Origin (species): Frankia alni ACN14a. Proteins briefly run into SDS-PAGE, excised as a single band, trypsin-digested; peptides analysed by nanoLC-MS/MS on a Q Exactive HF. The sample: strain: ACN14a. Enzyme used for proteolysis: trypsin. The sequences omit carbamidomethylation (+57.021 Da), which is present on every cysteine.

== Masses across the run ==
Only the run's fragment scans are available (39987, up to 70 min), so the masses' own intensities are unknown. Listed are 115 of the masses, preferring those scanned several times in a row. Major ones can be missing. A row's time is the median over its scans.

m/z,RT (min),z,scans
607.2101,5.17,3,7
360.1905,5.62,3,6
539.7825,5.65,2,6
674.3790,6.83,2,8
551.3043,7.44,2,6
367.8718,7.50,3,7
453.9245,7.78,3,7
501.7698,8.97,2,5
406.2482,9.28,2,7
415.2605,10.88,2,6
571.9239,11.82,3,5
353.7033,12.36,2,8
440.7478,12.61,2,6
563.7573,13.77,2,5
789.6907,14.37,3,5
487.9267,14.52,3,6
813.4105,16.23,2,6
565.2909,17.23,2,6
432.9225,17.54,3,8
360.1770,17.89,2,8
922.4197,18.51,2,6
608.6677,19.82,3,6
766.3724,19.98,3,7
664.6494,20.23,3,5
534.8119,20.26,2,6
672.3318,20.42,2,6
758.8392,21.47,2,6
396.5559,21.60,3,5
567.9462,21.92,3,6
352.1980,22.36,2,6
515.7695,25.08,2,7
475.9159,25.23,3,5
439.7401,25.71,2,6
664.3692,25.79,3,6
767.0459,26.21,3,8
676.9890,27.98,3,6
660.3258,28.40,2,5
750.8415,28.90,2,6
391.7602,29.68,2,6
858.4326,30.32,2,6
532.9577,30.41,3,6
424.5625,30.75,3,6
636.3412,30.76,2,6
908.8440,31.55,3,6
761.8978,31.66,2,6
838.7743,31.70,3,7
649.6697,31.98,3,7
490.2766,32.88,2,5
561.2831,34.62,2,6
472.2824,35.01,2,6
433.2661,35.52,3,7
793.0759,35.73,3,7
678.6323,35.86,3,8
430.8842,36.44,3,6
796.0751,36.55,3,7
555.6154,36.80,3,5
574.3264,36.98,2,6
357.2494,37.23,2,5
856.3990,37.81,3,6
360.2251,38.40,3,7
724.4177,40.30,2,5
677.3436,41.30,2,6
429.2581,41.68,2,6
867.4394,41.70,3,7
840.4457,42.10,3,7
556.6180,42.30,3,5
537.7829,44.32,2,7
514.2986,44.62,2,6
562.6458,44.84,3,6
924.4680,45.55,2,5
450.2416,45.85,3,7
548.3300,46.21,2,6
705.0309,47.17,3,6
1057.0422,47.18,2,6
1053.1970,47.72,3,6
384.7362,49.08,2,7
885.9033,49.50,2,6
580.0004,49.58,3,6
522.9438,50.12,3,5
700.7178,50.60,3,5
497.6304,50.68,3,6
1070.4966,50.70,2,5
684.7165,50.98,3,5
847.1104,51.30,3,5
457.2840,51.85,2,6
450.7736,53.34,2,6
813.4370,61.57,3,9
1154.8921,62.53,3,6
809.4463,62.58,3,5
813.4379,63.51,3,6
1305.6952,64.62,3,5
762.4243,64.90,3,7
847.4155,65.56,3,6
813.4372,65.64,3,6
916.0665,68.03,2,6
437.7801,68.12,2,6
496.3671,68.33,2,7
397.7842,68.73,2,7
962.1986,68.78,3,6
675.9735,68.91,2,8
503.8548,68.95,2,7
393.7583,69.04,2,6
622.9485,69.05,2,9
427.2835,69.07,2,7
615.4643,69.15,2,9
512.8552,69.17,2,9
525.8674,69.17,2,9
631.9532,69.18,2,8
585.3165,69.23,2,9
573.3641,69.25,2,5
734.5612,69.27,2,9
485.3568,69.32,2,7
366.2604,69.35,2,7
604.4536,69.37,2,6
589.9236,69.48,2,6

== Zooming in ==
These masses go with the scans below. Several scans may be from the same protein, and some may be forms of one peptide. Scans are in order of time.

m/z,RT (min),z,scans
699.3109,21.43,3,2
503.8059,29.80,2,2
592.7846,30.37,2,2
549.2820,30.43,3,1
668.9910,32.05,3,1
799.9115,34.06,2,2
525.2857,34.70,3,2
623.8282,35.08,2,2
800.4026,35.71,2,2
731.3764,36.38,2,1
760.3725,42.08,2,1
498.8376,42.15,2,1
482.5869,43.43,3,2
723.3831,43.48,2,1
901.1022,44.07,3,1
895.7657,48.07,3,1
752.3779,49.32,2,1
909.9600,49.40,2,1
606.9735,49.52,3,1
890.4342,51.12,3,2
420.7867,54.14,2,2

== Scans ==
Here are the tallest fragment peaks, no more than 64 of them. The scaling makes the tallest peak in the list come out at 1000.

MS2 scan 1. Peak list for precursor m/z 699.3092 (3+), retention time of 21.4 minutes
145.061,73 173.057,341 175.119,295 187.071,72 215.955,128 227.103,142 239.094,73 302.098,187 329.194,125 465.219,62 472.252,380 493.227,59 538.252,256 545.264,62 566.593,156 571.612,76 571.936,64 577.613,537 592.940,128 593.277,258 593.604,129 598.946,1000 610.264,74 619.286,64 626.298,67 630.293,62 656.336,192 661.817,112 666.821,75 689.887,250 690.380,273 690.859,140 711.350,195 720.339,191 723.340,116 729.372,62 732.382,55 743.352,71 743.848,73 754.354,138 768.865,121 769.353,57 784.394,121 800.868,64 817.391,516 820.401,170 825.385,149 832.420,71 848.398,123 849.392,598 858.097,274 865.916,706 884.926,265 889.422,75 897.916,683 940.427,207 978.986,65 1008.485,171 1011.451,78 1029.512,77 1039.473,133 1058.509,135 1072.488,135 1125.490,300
Peak assignments: 175.119 y1, 472.252 y4, 619.286 y5, 720.339 y6, 848.398 y7, 493.227 y8++, 1072.488 y9, 661.817 y11++, 743.352 y12++, 800.868 y13++, 849.392 y14++, 897.916 y15++, 598.946 y15+++, 173.057 b2, 302.098 b3, 656.336 y6-CH4SO, 784.394 y7-CH4SO, 1008.485 y9-CH4SO, 711.350 y12-CH4SO++, 768.865 y13-CH4SO++, 817.391 y14-CH4SO++, 865.916 y15-CH4SO++, 145.061 a2, 610.264 int(PPDYH), 626.298 int(PDYHL), 743.848 y12++ isotope
Possible peptides:
#1 DGEPPDYHLSHQTM[+15.9949]PAER (prob. 0.99)

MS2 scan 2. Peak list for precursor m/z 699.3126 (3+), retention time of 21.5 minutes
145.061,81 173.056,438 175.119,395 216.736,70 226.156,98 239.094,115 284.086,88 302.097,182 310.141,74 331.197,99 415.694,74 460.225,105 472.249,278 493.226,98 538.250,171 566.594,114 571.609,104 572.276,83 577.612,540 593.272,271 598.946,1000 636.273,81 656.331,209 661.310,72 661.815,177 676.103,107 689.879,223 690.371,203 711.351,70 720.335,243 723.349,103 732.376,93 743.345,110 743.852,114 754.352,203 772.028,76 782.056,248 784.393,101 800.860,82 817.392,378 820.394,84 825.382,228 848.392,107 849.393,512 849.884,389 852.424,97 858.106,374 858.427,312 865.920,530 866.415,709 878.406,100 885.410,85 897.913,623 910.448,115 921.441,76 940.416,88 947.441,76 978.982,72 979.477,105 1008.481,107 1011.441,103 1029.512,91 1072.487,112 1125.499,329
The same precursor as scan 1 and at about the same time. Recurring here: that scan's y8++, y9, y11++, y12++, y13++, y14++, y15++ and y15+++.
Peak assignments: 175.119 y1, 472.249 y4, 310.141 y5++, 720.335 y6, 848.392 y7, 493.226 y8++, 1072.487 y9, 661.815 y11++, 743.345 y12++, 800.860 y13++, 849.393 y14++, 897.913 y15++, 598.946 y15+++, 173.056 b2, 302.097 b3, 656.331 y6-CH4SO, 784.393 y7-CH4SO, 415.694 y7-H2O++, 1008.481 y9-CH4SO, 711.351 y12-CH4SO++, 817.392 y14-CH4SO++, 865.920 y15-CH4SO++, 284.086 b3-H2O, 145.061 a2, 723.349 int(PPDYHL), 743.852 y12++ isotope, 866.415 y15-CH4SO++ isotope
Possible peptides:
#1 DGEPPDYHLSHQTM[+15.9949]PAER (prob. 0.99)

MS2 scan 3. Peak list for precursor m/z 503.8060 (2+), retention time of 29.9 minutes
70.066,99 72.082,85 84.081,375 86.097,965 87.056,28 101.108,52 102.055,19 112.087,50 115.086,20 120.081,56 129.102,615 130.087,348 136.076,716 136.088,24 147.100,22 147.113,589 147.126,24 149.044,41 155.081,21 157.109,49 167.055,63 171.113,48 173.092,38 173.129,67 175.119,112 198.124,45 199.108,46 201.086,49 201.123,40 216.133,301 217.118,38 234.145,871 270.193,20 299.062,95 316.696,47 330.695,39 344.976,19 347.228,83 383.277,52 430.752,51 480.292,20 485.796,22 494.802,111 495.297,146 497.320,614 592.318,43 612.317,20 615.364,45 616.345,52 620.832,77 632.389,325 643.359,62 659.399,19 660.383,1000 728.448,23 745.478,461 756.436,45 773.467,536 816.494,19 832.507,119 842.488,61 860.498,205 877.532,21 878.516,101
Peak assignments: 147.113 y1, 234.145 y2, 347.228 y3, 270.193 b2, 383.277 b3, 497.320 b4, 660.383 b5, 330.695 b5++, 773.467 b6, 860.498 b7, 430.752 b7++, 129.102 y1-H2O, 130.087 y1-NH3, 216.133 y2-H2O, 217.118 y2-NH3, 480.292 b4-NH3, 643.359 b5-NH3, 756.436 b6-NH3, 842.488 b7-H2O, 632.389 a5, 832.507 a7, 494.802 precursor-H2O++, 495.297 precursor-NH3++, 173.129 int(LS-CO), 201.123 int(LS), 84.081 K-NH3 immonium, 86.097 L/I immonium, 87.056 N immonium, 101.108 K immonium, 112.087 R-NH3 immonium, 136.076 Y immonium
Possible peptides:
#1 RLLNYLSK (prob. 0.99)

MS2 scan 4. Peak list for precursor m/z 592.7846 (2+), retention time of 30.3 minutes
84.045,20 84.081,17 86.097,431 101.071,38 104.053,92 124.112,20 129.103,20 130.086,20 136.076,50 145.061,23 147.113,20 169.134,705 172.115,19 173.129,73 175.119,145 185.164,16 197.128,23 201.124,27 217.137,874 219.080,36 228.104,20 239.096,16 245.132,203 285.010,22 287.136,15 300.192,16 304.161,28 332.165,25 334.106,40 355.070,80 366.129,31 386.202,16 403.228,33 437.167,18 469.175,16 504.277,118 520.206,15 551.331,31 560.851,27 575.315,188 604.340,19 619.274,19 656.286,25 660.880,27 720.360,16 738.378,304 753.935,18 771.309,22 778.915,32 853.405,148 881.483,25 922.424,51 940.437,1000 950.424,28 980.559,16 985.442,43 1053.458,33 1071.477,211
Peak assignments: 175.119 y1, 304.161 y2, 403.228 y3, 504.277 y4, 575.315 y5, 738.378 y6, 853.405 y7, 940.437 y8, 1071.477 y9, 245.132 b2, 332.165 b3, 287.136 y2-NH3, 386.202 y3-NH3, 922.424 y8-H2O, 1053.458 y9-H2O, 217.137 a2, 173.129 int(TV-CO), 201.124 int(TV), 219.080 int(MS), 334.106 int(MSD), 366.129 int(SDY), 437.167 int(SDYA), 84.045 E-H2O immonium, 86.097 L/I immonium, 104.053 M immonium, 136.076 Y immonium
Possible peptides:
#1 IMSDYATVER (prob. 0.99)

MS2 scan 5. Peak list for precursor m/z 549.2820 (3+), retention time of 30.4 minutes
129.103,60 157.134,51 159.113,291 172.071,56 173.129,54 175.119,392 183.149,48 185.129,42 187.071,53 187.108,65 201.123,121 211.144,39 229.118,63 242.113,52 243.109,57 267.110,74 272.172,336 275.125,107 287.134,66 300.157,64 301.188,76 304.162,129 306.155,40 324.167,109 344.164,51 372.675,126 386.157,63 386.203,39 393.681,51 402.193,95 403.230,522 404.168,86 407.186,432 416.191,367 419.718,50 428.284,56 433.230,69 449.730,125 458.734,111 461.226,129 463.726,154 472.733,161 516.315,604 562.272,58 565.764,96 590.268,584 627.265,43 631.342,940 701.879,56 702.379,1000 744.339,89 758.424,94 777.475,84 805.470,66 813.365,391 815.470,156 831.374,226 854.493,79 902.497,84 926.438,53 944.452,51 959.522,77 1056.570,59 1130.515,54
Peak assignments: 175.119 y1, 304.162 y2, 403.230 y3, 516.315 y4, 631.342 y5, 702.379 y6, 815.470 y7, 902.497 y8, 959.522 y9, 1056.570 y10, 187.108 b2, 324.167 b3, 461.226 b4, 590.268 b5, 344.164 b6++, 744.339 b7, 372.675 b7++, 831.374 b8, 416.191 b8++, 944.452 b9, 472.733 b9++, 1130.515 b11, 565.764 b11++, 287.134 y2-NH3, 386.203 y3-NH3, 306.155 b3-H2O, 813.365 b8-H2O, 407.186 b8-H2O++, 463.726 b9-H2O++, 159.113 a2, 433.230 a4, 562.272 a5, 157.134 int(LA-CO), 173.129 int(SL-CO), 185.129 int(LA), 187.071 int(AD), 201.123 int(SL), 229.118 int(DI), 242.113 int(PGS), 267.110 int(HE), 275.125 int(HH), 300.157 int(LAD), 386.157 int(HHE-H2O), 404.168 int(HHE)
Possible peptides:
#1 SVHHEPGSLADIVER (prob. 0.99)

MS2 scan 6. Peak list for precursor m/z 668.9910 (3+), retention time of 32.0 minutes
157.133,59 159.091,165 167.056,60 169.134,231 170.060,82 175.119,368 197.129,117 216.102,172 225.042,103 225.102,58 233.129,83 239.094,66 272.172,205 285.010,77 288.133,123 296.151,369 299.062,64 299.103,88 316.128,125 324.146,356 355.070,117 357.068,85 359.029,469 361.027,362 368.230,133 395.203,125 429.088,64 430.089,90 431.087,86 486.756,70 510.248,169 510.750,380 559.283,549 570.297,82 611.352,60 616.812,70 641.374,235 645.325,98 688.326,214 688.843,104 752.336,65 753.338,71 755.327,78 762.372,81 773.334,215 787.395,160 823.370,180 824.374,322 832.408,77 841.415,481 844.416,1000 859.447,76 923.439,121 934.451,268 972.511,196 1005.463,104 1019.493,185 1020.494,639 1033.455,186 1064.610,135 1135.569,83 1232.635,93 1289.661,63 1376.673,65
Peak assignments: 175.119 y1, 559.283 y5, 688.326 y6, 787.395 y7, 844.416 y8, 972.511 y9, 486.756 y9++, 1135.569 y10, 1232.635 y11, 616.812 y11++, 1289.661 y12, 645.325 y12++, 1376.673 y13, 688.843 y13++, 762.372 y14++, 841.415 y16++, 934.451 y17++, 324.146 b2, 773.334 b7, 1033.455 b9, 832.408 y16-H2O++, 755.327 b7-H2O, 296.151 a2, 1005.463 a9, 159.091 W immonium
Possible peptides:
#1 HWGTFSGPYKGVEPTGER (prob. 0.99)

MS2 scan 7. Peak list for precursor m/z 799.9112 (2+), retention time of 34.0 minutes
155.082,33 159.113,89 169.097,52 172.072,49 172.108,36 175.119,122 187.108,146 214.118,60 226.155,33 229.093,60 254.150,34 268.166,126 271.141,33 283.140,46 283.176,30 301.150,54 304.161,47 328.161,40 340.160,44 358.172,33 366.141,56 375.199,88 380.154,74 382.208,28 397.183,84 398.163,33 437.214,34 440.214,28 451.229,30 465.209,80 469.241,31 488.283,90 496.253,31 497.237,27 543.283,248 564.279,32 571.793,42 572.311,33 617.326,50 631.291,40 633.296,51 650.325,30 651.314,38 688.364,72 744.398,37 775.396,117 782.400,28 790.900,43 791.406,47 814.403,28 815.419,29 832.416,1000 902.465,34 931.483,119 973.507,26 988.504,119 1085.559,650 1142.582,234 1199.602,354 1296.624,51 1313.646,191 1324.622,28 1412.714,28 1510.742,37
Peak assignments: 175.119 y1, 304.161 y2, 375.199 y3, 488.283 y4, 617.326 y5, 688.364 y6, 775.396 y7, 832.416 y8, 931.483 y9, 988.504 y10, 1085.559 y11, 543.283 y11++, 1142.582 y12, 571.793 y12++, 1199.602 y13, 1313.646 y14, 1412.714 y15, 187.108 b2, 358.172 y3-NH3, 814.403 y8-H2O, 1296.624 y14-NH3, 169.097 b2-H2O, 268.166 b3-H2O, 382.208 b4-H2O, 440.214 b5-NH3, 496.253 b6-H2O, 497.237 b6-NH3, 650.325 b8-H2O, 651.314 b8-NH3, 159.113 a2, 790.900 precursor-H2O++, 155.082 int(GP), 172.072 int(NG), 214.118 int(VN), 229.093 int(NGG), 254.150 int(PGV), 271.141 int(VNG), 283.140 int(SVN-H2O), 301.150 int(SVN), 328.161 int(VNGG), 469.241 int(PGVGSA), 791.406 precursor-H2O++ isotope
Possible peptides:
#1 VSVNGGPGVGSAELAER (prob. 0.99)
Looks chimeric with: SGSATSAATGPPAPTAVASATATQPAR (3+, m/z 799.74): 572.311 y5, 744.398 y7, 902.465 y9, 973.507 y10

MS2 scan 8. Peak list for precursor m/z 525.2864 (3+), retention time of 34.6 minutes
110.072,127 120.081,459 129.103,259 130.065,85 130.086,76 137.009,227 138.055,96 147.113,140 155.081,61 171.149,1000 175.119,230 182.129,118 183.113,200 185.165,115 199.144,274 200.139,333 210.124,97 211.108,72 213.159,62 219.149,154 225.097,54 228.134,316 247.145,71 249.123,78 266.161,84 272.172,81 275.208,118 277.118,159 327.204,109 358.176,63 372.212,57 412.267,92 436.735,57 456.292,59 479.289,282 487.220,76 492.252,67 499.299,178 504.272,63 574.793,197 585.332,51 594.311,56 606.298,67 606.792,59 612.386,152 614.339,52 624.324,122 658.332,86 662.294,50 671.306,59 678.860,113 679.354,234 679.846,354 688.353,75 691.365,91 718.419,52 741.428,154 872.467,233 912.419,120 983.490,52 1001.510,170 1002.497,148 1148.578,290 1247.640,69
Peak assignments: 147.113 y1, 275.208 y2, 412.267 y3, 499.299 y4, 612.386 y5, 741.428 y6, 872.467 y7, 436.735 y7++, 1001.510 y8, 1148.578 y9, 574.793 y9++, 1247.640 y10, 624.324 y10++, 688.353 y11++, 199.144 b2, 327.204 b3, 129.103 y1-H2O, 130.086 y1-NH3, 983.490 y8-H2O, 492.252 y8-H2O++, 679.354 y11-H2O++, 679.846 y11-NH3++, 171.149 a2, 200.139 int(VQ-CO), 219.149 int(VF-CO), 225.097 int(SH), 228.134 int(VQ), 247.145 int(VF), 249.123 int(FE-CO), 266.161 int(HK), 277.118 int(FE), 110.072 H immonium, 120.081 F immonium
Possible peptides:
#1 VVQVFEMELSHKK (prob. 0.99)

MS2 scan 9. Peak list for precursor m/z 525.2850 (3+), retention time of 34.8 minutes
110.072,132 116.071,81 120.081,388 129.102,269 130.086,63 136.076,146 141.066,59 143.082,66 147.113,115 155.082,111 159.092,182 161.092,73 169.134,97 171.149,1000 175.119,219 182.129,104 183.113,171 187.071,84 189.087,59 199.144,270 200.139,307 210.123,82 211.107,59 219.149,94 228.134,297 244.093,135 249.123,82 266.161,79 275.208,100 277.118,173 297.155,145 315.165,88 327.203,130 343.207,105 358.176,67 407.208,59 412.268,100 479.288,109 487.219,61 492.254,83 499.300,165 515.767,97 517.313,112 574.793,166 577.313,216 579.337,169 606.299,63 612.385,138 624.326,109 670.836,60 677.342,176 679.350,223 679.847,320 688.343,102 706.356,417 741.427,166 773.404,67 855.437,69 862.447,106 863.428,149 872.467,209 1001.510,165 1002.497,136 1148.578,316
Same precursor as scan 8 and at about the same time. The peaks in common include scan 8's y4, y5, y6, y7, y8, y9, y9++ and y10++.
Peak assignments: 147.113 y1, 275.208 y2, 412.268 y3, 499.300 y4, 612.385 y5, 741.427 y6, 872.467 y7, 1001.510 y8, 1148.578 y9, 574.793 y9++, 624.326 y10++, 199.144 b2, 327.203 b3, 129.102 y1-H2O, 130.086 y1-NH3, 855.437 y7-NH3, 492.254 y8-H2O++, 679.350 y11-H2O++, 679.847 y11-NH3++, 171.149 a2, 200.139 int(VQ-CO), 228.134 int(VQ), 249.123 int(FE-CO), 266.161 int(HK), 277.118 int(FE), 110.072 H immonium, 120.081 F immonium
Possible peptides:
#1 VVQVFEMELSHKK (prob. 0.99)

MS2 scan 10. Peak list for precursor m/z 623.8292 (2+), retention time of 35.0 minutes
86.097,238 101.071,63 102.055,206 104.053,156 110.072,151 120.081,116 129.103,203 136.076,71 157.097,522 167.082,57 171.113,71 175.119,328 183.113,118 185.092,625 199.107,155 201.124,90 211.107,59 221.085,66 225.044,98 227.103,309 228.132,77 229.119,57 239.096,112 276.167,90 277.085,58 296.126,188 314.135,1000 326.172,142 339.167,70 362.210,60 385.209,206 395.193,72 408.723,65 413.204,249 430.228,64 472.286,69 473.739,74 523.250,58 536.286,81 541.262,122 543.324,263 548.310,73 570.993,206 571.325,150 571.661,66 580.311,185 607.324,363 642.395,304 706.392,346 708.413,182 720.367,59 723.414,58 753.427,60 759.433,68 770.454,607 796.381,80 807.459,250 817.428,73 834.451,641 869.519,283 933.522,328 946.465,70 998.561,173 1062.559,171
Peak assignments: 175.119 y1, 276.167 y2, 536.286 y4, 607.324 y5, 706.392 y6, 834.451 y7, 933.522 y8, 1062.559 y9, 580.311 y10++, 185.092 b2, 314.135 b3, 413.204 b4, 541.262 b5, 472.286 y4-CH4SO, 543.324 y5-CH4SO, 642.395 y6-CH4SO, 770.454 y7-CH4SO, 817.428 y7-NH3, 408.723 y7-H2O++, 869.519 y8-CH4SO, 998.561 y9-CH4SO, 548.310 y10-CH4SO++, 167.082 b2-H2O, 296.126 b3-H2O, 395.193 b4-H2O, 523.250 b5-H2O, 157.097 a2, 385.209 a4, 171.113 int(VA), 199.107 int(PE-CO), 201.124 int(EV-CO), 211.107 int(EV-H2O), 227.103 int(PE), 228.132 int(VQ), 229.119 int(EV), 326.172 int(PEV), 86.097 L/I immonium, 101.071 Q immonium, 102.055 E immonium, 104.053 M immonium
Possible peptides:
#1 SPEVQVAM[+15.9949]LTR (prob. 0.99)

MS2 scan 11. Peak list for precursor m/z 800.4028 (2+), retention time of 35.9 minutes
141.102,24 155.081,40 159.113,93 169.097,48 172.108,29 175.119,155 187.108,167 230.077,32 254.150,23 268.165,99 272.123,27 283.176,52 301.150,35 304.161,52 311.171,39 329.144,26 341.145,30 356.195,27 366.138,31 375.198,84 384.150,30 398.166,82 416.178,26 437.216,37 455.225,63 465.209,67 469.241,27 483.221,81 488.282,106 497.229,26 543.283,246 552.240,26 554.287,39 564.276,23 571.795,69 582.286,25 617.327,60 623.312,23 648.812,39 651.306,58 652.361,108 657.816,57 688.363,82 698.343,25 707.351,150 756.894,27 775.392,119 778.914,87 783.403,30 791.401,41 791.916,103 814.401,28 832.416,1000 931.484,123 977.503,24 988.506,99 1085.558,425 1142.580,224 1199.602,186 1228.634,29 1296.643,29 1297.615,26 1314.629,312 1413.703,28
Against scan 7, this peptide measures about 0.98 Da heavier. Shared peaks include that scan's y8, y9, y10, y11, y11++, y12, y12++ and y13. Moved by the same mass: that scan's y14 to 1314.629, y15 to 1413.703.
Peak assignments: 175.119 y1, 304.161 y2, 375.198 y3, 488.282 y4, 617.327 y5, 688.363 y6, 775.392 y7, 832.416 y8, 931.484 y9, 988.506 y10, 1085.558 y11, 543.283 y11++, 1142.580 y12, 571.795 y12++, 1199.602 y13, 1314.629 y14, 657.816 y14++, 1413.703 y15, 707.351 y15++, 187.108 b2, 1296.643 b15, 814.401 y8-H2O, 648.812 y14-H2O++, 698.343 y15-H2O++, 169.097 b2-H2O, 268.165 b3-H2O, 651.306 b8-H2O, 159.113 a2, 791.401 precursor-H2O++, 155.081 int(GP), 230.077 int(N[+0.9840]GG), 254.150 int(PGV), 272.123 int(VN[+0.9840]G), 301.150 int(GVGS), 311.171 int(GPGV), 329.144 int(VN[+0.9840]GG), 469.241 int(PGVGSA)
Possible peptides:
#1 VSVN[+0.9840]GGPGVGSAELAER (prob. 0.99)

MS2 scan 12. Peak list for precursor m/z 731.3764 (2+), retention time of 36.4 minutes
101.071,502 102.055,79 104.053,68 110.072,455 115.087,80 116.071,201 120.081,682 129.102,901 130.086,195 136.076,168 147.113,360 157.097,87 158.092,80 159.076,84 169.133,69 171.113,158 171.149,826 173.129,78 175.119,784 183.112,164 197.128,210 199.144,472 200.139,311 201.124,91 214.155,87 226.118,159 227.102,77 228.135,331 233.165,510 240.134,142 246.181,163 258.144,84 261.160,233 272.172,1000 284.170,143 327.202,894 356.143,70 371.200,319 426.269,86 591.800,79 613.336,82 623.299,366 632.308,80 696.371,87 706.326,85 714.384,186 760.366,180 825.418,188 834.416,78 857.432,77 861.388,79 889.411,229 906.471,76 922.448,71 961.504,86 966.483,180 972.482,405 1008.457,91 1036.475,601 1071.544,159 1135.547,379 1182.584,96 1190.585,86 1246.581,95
Against scan 9, the neutral mass is about 112.09 Da lighter. The peaks in common include scan 9's b2, b3 and y1. Moved by the same mass: scan 9's y7 to 760.366 (y6 here), y8 to 889.411 (y7 here), y9 to 1036.475 (y8 here).
Peak assignments: 147.113 y1, 284.170 y2, 371.200 y3, 613.336 y5, 760.366 y6, 889.411 y7, 1036.475 y8, 1135.547 y9, 632.308 y10++, 199.144 b2, 327.202 b3, 426.269 b4, 129.102 y1-H2O, 130.086 y1-NH3, 696.371 y6-CH4SO, 972.482 y8-CH4SO, 1071.544 y9-CH4SO, 1246.581 y10-NH3, 623.299 y10-H2O++, 171.149 a2, 173.129 int(LS-CO), 183.112 int(LS-H2O), 200.139 int(VQ-CO), 201.124 int(LS), 228.135 int(VQ), 101.071 Q immonium, 102.055 E immonium, 104.053 M immonium, 110.072 H immonium, 120.081 F immonium
Possible peptides:
#1 VVQVFEM[+15.9949]ELSHK (prob. 0.99)

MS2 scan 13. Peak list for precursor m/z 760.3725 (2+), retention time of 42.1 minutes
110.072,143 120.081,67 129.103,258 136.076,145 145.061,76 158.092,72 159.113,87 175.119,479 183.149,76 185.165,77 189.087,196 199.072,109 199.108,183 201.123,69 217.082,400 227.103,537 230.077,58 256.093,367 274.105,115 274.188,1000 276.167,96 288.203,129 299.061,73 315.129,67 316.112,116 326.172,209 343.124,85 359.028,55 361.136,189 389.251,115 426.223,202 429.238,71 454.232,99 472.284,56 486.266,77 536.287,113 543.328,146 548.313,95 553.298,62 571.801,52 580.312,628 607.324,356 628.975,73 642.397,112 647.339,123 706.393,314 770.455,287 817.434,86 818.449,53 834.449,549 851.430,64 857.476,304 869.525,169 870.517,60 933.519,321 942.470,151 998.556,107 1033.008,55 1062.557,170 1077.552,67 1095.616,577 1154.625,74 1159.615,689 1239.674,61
Compared with scan 10, this peptide measures about 273.09 Da heavier. Recurring here: that scan's y2, y4, y5, y6, y7, y8, y9 and y10++.
Peak assignments: 175.119 y1, 276.167 y2, 389.251 y3, 536.287 y4, 607.324 y5, 706.393 y6, 834.449 y7, 933.519 y8, 1062.557 y9, 1159.615 y10, 580.312 y10++, 217.082 b2, 274.105 b3, 361.136 b4, 158.092 y1-NH3, 543.328 y5-CH4SO, 642.397 y6-CH4SO, 770.455 y7-CH4SO, 869.525 y8-CH4SO, 1095.616 y10-CH4SO, 548.313 y10-CH4SO++, 571.801 y10-NH3++, 1239.674 y12-CH4SO, 199.072 b2-H2O, 256.093 b3-H2O, 343.124 b4-H2O, 189.087 a2, 145.061 int(GS), 199.108 int(PE-CO), 227.103 int(PE), 326.172 int(PEV), 454.232 int(PEVQ), 553.298 int(PEVQV)
Possible peptides:
#1 DTGSPEVQVAM[+15.9949]LTR (prob. 0.99)

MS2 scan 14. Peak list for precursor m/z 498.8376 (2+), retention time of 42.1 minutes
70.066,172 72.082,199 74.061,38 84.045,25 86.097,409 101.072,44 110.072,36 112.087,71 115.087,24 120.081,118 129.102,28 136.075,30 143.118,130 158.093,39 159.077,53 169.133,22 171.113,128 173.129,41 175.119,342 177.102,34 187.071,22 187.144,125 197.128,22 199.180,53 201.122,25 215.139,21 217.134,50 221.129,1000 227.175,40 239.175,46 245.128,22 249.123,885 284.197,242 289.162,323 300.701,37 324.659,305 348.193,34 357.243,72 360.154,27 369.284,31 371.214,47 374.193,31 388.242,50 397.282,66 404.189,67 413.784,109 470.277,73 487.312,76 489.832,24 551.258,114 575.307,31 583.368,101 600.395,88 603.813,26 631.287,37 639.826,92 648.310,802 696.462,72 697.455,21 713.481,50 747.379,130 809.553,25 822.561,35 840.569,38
Peak assignments: 175.119 y1, 388.242 y3, 487.312 y4, 600.395 y5, 300.701 y5++, 713.481 y6, 357.243 y6++, 413.784 y7++, 171.113 b2, 284.197 b3, 397.282 b4, 822.561 b8, 158.093 y1-NH3, 371.214 y3-NH3, 583.368 y5-NH3, 143.118 a2, 369.284 a4, 489.832 precursor-H2O++, 72.082 V immonium, 86.097 L/I immonium, 112.087 R-NH3 immonium
Possible peptides:
#1 GLLLLVGRR (prob. 0.99)
Looks chimeric with: TFVPFDGGR (2+, m/z 498.25): 249.123 b2, 289.162 y3, 348.193 b3, 404.189 y4, 551.258 y5, 648.310 y6, 747.379 y7

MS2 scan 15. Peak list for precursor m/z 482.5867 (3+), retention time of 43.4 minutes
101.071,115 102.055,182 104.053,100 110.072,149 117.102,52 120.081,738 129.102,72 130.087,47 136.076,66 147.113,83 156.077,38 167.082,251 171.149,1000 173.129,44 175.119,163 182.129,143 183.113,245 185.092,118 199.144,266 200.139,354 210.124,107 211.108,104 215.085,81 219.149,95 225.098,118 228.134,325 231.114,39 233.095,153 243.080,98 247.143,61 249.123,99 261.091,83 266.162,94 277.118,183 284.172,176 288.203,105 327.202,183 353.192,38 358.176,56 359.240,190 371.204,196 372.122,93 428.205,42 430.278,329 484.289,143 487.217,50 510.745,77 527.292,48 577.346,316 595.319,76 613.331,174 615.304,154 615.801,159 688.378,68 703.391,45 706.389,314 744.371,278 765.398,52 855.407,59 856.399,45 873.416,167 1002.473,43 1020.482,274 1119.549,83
Compared with scan 12, the neutral mass is about 16.00 Da lighter. The peaks in common include scan 12's b2, b3, y1, y2, y3 and y5. Moved by the same mass: scan 12's y6 to 744.371, y7 to 873.416, y8 to 1020.482, y9 to 1119.549.
Peak assignments: 147.113 y1, 284.172 y2, 371.204 y3, 484.289 y4, 613.331 y5, 744.371 y6, 873.416 y7, 1020.482 y8, 510.745 y8++, 1119.549 y9, 199.144 b2, 327.202 b3, 129.102 y1-H2O, 130.087 y1-NH3, 266.162 y2-H2O, 353.192 y3-H2O, 595.319 y5-H2O, 855.407 y7-H2O, 428.205 y7-H2O++, 1002.473 y8-H2O, 615.304 y10-H2O++, 615.801 y10-NH3++, 171.149 a2, 200.139 int(VQ-CO), 219.149 int(VF-CO), 225.098 int(SH), 228.134 int(VQ), 233.095 int(EM-CO), 243.080 int(EM-H2O), 247.143 int(VF), 249.123 int(FE-CO), 261.091 int(EM), 277.118 int(FE), 101.071 Q immonium, 102.055 E immonium, 104.053 M immonium, 110.072 H immonium, 120.081 F immonium
Possible peptides:
#1 VVQVFEMELSHK (prob. 0.99)

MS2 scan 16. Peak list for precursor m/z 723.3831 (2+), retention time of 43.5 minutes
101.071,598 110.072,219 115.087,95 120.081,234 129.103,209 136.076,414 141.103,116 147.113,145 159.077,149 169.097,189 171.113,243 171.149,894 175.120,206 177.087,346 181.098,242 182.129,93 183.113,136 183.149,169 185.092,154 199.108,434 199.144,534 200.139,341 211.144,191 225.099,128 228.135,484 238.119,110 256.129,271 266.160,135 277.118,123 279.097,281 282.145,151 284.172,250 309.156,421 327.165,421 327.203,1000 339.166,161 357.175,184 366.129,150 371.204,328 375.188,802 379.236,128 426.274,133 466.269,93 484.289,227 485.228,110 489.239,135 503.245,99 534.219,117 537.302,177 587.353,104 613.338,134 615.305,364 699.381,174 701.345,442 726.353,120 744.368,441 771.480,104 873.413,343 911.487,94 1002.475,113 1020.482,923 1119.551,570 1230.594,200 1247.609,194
Same neutral mass as scan 15, at another charge and at about the same time. The peaks in common include scan 15's y1, y2, y3, y4, y6, y7, y8 and y9.
Peak assignments: 147.113 y1, 284.172 y2, 371.204 y3, 484.289 y4, 744.368 y6, 873.413 y7, 1020.482 y8, 1119.551 y9, 1247.609 y10, 199.144 b2, 327.203 b3, 426.274 b4, 129.103 y1-H2O, 266.160 y2-H2O, 1002.475 y8-H2O, 615.305 y10-H2O++, 171.149 a2, 200.139 int(VQ-CO), 225.099 int(SH), 228.135 int(VQ), 277.118 int(FE), 101.071 Q immonium, 110.072 H immonium, 120.081 F immonium
Possible peptides:
#1 VVQVFEMELSHK (prob. 0.90)

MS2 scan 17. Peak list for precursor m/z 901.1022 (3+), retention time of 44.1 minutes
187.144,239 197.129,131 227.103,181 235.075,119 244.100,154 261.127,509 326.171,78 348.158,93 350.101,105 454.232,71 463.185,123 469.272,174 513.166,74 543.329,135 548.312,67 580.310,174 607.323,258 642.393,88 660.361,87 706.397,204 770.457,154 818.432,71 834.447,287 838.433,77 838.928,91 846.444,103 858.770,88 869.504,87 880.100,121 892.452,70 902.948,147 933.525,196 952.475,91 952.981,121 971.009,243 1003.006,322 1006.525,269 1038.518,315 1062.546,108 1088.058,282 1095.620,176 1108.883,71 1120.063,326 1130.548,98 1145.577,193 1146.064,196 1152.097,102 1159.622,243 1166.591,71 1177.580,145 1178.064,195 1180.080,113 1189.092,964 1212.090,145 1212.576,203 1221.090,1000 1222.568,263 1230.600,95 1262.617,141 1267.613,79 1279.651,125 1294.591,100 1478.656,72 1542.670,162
Relative to scan 13, this peptide measures about 1181.55 Da heavier. Recurring here: that scan's y5, y6, y7, y8, y9, y10 and y10++. Moved by the same mass: that scan's b4 to 1542.670 (b14 here).
Peak assignments: 607.323 y5, 706.397 y6, 834.447 y7, 933.525 y8, 1062.546 y9, 1159.622 y10, 580.310 y10++, 838.433 y15++, 902.948 y16++, 952.475 y17++, 1003.006 y18++, 1038.518 y19++, 1120.063 y20++, 1177.580 y21++, 1221.090 y22++, 1294.591 y23++, 261.127 b2, 348.158 b3, 463.185 b4, 1542.670 b14, 543.329 y5-CH4SO, 642.393 y6-CH4SO, 770.457 y7-CH4SO, 1095.620 y10-CH4SO, 548.312 y10-CH4SO++, 971.009 y18-CH4SO++, 1006.525 y19-CH4SO++, 1088.058 y20-CH4SO++, 1145.577 y21-CH4SO++, 1189.092 y22-CH4SO++, 1212.090 y22-H2O++, 1212.576 y22-NH3++, 197.129 b2-CH4SO, 227.103 int(PE), 235.075 int(M[+15.9949]S), 326.171 int(PEV), 350.101 int(M[+15.9949]SD), 454.232 int(PEVQ), 513.166 int(M[+15.9949]SDY), 838.928 y15++ isotope, 952.981 y17++ isotope
Possible peptides:
#1 IM[+15.9949]SDYATVERDTGSPEVQVAM[+15.9949]LTR (prob. 0.99)

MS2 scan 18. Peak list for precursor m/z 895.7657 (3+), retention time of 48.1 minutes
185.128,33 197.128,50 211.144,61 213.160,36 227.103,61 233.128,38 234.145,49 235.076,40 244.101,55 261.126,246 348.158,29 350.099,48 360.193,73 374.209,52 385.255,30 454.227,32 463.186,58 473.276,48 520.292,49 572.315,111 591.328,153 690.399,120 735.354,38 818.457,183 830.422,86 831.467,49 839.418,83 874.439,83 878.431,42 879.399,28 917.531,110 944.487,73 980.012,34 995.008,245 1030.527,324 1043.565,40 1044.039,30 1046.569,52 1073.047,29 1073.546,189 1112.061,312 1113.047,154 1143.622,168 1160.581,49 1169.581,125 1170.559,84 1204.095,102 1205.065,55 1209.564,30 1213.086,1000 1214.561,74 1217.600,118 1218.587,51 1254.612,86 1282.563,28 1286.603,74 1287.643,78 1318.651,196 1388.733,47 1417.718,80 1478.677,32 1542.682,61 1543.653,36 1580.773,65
Against scan 17, this peptide measures about 16.01 Da lighter. Recurring here: that scan's b2, b3, b4 and b14. Moved by the same mass, divided by the ion's charge: that scan's y6 to 690.399, y8 to 917.531, y10 to 1143.622, y10++ to 572.315, y15++ to 830.422.
Peak assignments: 520.292 y4, 591.328 y5, 690.399 y6, 818.457 y7, 917.531 y8, 1046.569 y9, 1143.622 y10, 572.315 y10++, 1388.733 y13, 830.422 y15++, 944.487 y17++, 995.008 y18++, 1030.527 y19++, 1112.061 y20++, 1169.581 y21++, 1213.086 y22++, 1286.603 y23++, 261.126 b2, 348.158 b3, 463.186 b4, 1542.682 b14, 1160.581 y21-H2O++, 1204.095 y22-H2O++, 1254.612 y23-CH4SO++, 197.128 b2-CH4SO, 879.399 b8-H2O, 1478.677 b14-CH4SO, 233.128 a2, 874.439 precursor-CH4SO+++, 227.103 int(PE), 235.076 int(M[+15.9949]S), 350.099 int(M[+15.9949]SD), 454.227 int(PEVQ)
Possible peptides:
#1 IM[+15.9949]SDYATVERDTGSPEVQVAMLTR (prob. 0.99)

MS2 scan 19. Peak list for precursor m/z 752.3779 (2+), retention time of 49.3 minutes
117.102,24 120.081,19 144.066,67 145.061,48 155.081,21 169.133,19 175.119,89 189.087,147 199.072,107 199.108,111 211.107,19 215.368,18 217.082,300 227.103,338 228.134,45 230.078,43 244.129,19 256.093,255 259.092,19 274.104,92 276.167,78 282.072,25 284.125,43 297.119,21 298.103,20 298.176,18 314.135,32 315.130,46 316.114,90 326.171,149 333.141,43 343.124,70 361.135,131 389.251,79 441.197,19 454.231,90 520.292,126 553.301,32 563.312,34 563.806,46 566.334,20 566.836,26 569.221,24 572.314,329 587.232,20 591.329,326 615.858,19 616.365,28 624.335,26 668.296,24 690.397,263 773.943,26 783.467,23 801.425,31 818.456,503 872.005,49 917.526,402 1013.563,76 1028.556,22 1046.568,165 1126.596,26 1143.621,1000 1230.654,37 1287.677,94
Compared with scan 13, the neutral mass is about 15.99 Da lighter. Recurring here: that scan's b2, b3, b4, y1, y2 and y3. Moved by the same mass: that scan's y4 to 520.292, y5 to 591.329, y6 to 690.397, y7 to 818.456, y8 to 917.526.
Peak assignments: 175.119 y1, 276.167 y2, 389.251 y3, 520.292 y4, 591.329 y5, 690.397 y6, 818.456 y7, 917.526 y8, 1046.568 y9, 1143.621 y10, 572.314 y10++, 1230.654 y11, 1287.677 y12, 217.082 b2, 274.104 b3, 361.135 b4, 587.232 b6, 801.425 y7-NH3, 1028.556 y9-H2O, 1126.596 y10-NH3, 563.312 y10-H2O++, 563.806 y10-NH3++, 199.072 b2-H2O, 256.093 b3-H2O, 343.124 b4-H2O, 569.221 b6-H2O, 668.296 b7-H2O, 189.087 a2, 333.141 a4, 145.061 int(GS), 199.108 int(PE-CO), 227.103 int(PE), 228.134 int(VQ), 314.135 int(SPE), 326.171 int(PEV), 454.231 int(PEVQ), 553.301 int(PEVQV), 624.335 int(PEVQVA)
Possible peptides:
#1 DTGSPEVQVAMLTR (prob. 0.99)

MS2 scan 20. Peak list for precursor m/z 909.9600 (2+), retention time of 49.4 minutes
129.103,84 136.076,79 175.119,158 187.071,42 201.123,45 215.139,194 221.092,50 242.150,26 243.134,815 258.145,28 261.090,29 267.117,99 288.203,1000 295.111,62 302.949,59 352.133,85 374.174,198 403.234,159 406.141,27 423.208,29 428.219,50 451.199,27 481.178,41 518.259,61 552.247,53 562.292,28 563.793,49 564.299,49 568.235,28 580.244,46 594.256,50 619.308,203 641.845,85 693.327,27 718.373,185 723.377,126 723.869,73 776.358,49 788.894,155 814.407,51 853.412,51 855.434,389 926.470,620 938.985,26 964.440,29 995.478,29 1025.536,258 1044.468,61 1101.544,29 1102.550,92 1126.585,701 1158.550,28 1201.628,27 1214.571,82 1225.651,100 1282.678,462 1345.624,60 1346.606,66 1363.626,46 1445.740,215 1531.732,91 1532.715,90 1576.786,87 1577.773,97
Peak assignments: 175.119 y1, 288.203 y2, 403.234 y3, 518.259 y4, 619.308 y5, 718.373 y6, 855.434 y7, 926.470 y8, 1025.536 y9, 1126.585 y10, 563.793 y10++, 1225.651 y11, 1282.678 y12, 641.845 y12++, 1445.740 y13, 723.377 y13++, 1576.786 y14, 788.894 y14++, 853.412 y15++, 243.134 b2, 374.174 b3, 594.256 b5, 693.327 b6, 1101.544 b10, 1531.732 b14, 776.358 b7-H2O, 215.139 a2, 201.123 int(VT), 221.092 int(YG), 258.145 int(GVT), 261.090 int(EM), 267.117 int(MY-CO), 295.111 int(MY), 352.133 int(MYG), 451.199 int(MYGV), 481.178 int(EMYG), 136.076 Y immonium, 564.299 y10++ isotope
Possible peptides:
#1 IEMYGVTVAHVTDDLR (prob. 0.99)

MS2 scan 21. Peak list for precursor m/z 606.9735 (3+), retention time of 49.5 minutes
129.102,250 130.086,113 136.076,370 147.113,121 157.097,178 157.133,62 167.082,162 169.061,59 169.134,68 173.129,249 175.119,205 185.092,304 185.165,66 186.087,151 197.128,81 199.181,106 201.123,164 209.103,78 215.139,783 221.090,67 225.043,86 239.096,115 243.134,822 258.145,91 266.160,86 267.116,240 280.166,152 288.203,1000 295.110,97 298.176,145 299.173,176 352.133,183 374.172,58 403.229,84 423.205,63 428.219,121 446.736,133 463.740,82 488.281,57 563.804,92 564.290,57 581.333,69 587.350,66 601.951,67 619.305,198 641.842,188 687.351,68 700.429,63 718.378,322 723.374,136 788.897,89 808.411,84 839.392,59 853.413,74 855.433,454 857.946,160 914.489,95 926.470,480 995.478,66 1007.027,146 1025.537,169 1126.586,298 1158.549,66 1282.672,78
Same neutral mass as scan 20, in a different charge state and at about the same time. Shared peaks include scan 20's y8, y9, y10, y12, y12++, y13++, y14++ and y15++.
Peak assignments: 175.119 y1, 288.203 y2, 403.229 y3, 619.305 y5, 718.378 y6, 855.433 y7, 428.219 y7++, 926.470 y8, 463.740 y8++, 1025.537 y9, 1126.586 y10, 1282.672 y12, 641.842 y12++, 723.374 y13++, 788.897 y14++, 853.413 y15++, 243.134 b2, 374.172 b3, 215.139 a2, 129.102 int(GV-CO), 157.097 int(GV), 173.129 int(VT-CO), 201.123 int(VT), 209.103 int(AH), 258.145 int(GVT), 267.116 int(MY-CO), 295.110 int(MY), 352.133 int(MYG), 136.076 Y immonium
Possible peptides:
#1 IEMYGVTVAHVTDDLR (prob. 0.99)

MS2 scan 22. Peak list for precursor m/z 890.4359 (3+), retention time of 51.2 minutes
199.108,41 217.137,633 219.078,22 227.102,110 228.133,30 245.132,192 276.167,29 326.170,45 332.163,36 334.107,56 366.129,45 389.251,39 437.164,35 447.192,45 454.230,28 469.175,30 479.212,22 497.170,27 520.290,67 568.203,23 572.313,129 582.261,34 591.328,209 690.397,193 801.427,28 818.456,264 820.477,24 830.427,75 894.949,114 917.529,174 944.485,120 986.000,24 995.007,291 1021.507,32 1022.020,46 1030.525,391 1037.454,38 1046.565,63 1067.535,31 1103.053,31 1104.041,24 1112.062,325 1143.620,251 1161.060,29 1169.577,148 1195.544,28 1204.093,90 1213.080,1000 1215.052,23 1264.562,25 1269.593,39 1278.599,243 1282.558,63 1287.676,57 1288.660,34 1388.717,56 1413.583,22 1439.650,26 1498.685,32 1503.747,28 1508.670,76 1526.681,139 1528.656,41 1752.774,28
Against scan 18, this peptide measures about 15.99 Da lighter. The peaks in common include scan 18's y13, y15++, y17++, y18++, y19++, y20++, y21++ and y22++. Moved by the same mass, divided by the ion's charge: scan 18's b2 to 245.132, b3 to 332.163, b4 to 447.192, b14 to 1526.681, y23++ to 1278.599.
Peak assignments: 276.167 y2, 389.251 y3, 520.290 y4, 591.328 y5, 690.397 y6, 818.456 y7, 917.529 y8, 1046.565 y9, 1143.620 y10, 572.313 y10++, 1287.676 y12, 1388.717 y13, 1503.747 y14, 830.427 y15++, 894.949 y16++, 944.485 y17++, 995.007 y18++, 1030.525 y19++, 1112.062 y20++, 1169.577 y21++, 1213.080 y22++, 1278.599 y23++, 245.132 b2, 332.163 b3, 447.192 b4, 1439.650 b13, 1526.681 b14, 1752.774 b16, 801.427 y7-NH3, 986.000 y18-H2O++, 1022.020 y19-NH3++, 1103.053 y20-H2O++, 1161.060 y21-NH3++, 1204.093 y22-H2O++, 1269.593 y23-H2O++, 1264.562 b11-NH3, 1508.670 b14-H2O, 217.137 a2, 1498.685 a14, 199.108 int(PE-CO), 219.078 int(MS), 227.102 int(PE), 228.133 int(VQ), 326.170 int(PEV), 334.107 int(MSD), 366.129 int(SDY), 437.164 int(SDYA), 454.230 int(PEVQ), 497.170 int(MSDY)
Possible peptides:
#1 IMSDYATVERDTGSPEVQVAMLTR (prob. 0.99)

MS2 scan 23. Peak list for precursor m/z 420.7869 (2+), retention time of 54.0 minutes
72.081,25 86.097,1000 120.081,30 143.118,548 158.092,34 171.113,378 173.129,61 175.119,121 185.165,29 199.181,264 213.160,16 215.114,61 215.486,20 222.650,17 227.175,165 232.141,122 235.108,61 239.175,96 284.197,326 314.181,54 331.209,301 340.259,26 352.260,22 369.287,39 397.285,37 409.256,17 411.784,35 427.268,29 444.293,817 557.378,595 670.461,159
Against scan 14, the neutral mass is about 156.10 Da lighter. Recurring here: that scan's b2, b3, b4 and y1. Moved by the same mass, divided by the ion's charge: that scan's y3 to 232.141 (y2 here), y4 to 331.209 (y3 here), y5 to 444.293 (y4 here), y5++ to 222.650 (y4++ here), y6 to 557.378 (y5 here).
Peak assignments: 175.119 y1, 232.141 y2, 331.209 y3, 444.293 y4, 222.650 y4++, 557.378 y5, 670.461 y6, 171.113 b2, 284.197 b3, 397.285 b4, 158.092 y1-NH3, 215.114 y2-NH3, 314.181 y3-NH3, 427.268 y4-NH3, 143.118 a2, 369.287 a4, 411.784 precursor-H2O++, 185.165 int(LV-CO), 199.181 int(LL-CO), 213.160 int(LV), 227.175 int(LL), 340.259 int(LLL), 72.081 V immonium, 86.097 L/I immonium
Possible peptides:
#1 GLLLLVGR (prob. 0.99)

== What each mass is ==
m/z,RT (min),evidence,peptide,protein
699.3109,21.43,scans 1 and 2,DGEPPDYHLSHQTM[+15.9949]PAER,SnoaL-like polyketide cyclase (Q0RGH1)
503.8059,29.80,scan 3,RLLNYLSK,rpsO
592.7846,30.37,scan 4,IMSDYATVER,rpsO
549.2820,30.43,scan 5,SVHHEPGSLADIVER,SnoaL-like polyketide cyclase (Q0RGH1)
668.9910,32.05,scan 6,HWGTFSGPYKGVEPTGER,SnoaL-like polyketide cyclase (Q0RGH1)
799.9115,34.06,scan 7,VSVNGGPGVGSAELAER,SnoaL-like polyketide cyclase (Q0RGH1)
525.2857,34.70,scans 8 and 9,VVQVFEMELSHKK,SnoaL-like polyketide cyclase (Q0RGH1)
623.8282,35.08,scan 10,SPEVQVAM[+15.9949]LTR,rpsO
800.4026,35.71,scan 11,VSVN[+0.9840]GGPGVGSAELAER,SnoaL-like polyketide cyclase (Q0RGH1)
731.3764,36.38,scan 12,VVQVFEM[+15.9949]ELSHK,SnoaL-like polyketide cyclase (Q0RGH1)
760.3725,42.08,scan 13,DTGSPEVQVAM[+15.9949]LTR,rpsO
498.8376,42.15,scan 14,GLLLLVGRR,rpsO
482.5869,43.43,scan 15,VVQVFEMELSHK,SnoaL-like polyketide cyclase (Q0RGH1)
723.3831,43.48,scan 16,VVQVFEMELSHK,SnoaL-like polyketide cyclase (Q0RGH1)
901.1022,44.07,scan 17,IM[+15.9949]SDYATVERDTGSPEVQVAM[+15.9949]LTR,rpsO
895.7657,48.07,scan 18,IM[+15.9949]SDYATVERDTGSPEVQVAMLTR,rpsO
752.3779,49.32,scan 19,DTGSPEVQVAMLTR,rpsO
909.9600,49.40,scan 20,IEMYGVTVAHVTDDLR,SnoaL-like polyketide cyclase (Q0RGH1)
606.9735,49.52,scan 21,IEMYGVTVAHVTDDLR,SnoaL-like polyketide cyclase (Q0RGH1)
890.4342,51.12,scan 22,IMSDYATVERDTGSPEVQVAMLTR,rpsO
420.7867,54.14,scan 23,GLLLLVGR,rpsO

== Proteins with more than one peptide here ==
- Scans 1, 2, 5, 6, 7, 8, 9, 11, 12, 15, 16, 20 and 21: 7 peptides of SnoaL-like polyketide cyclase (FRAAL4775, Q0RGH1). These scans cover residues 5-50, 65-81 and 136-169 of its 199 residues.
- Scans 3, 4, 10, 13, 14, 17, 18, 19, 22 and 23: 7 peptides of Small ribosomal subunit protein uS15 (rpsO, Q0RDT0). These scans cover residues 11-34, 55-63 and 65-72 of its 89 residues.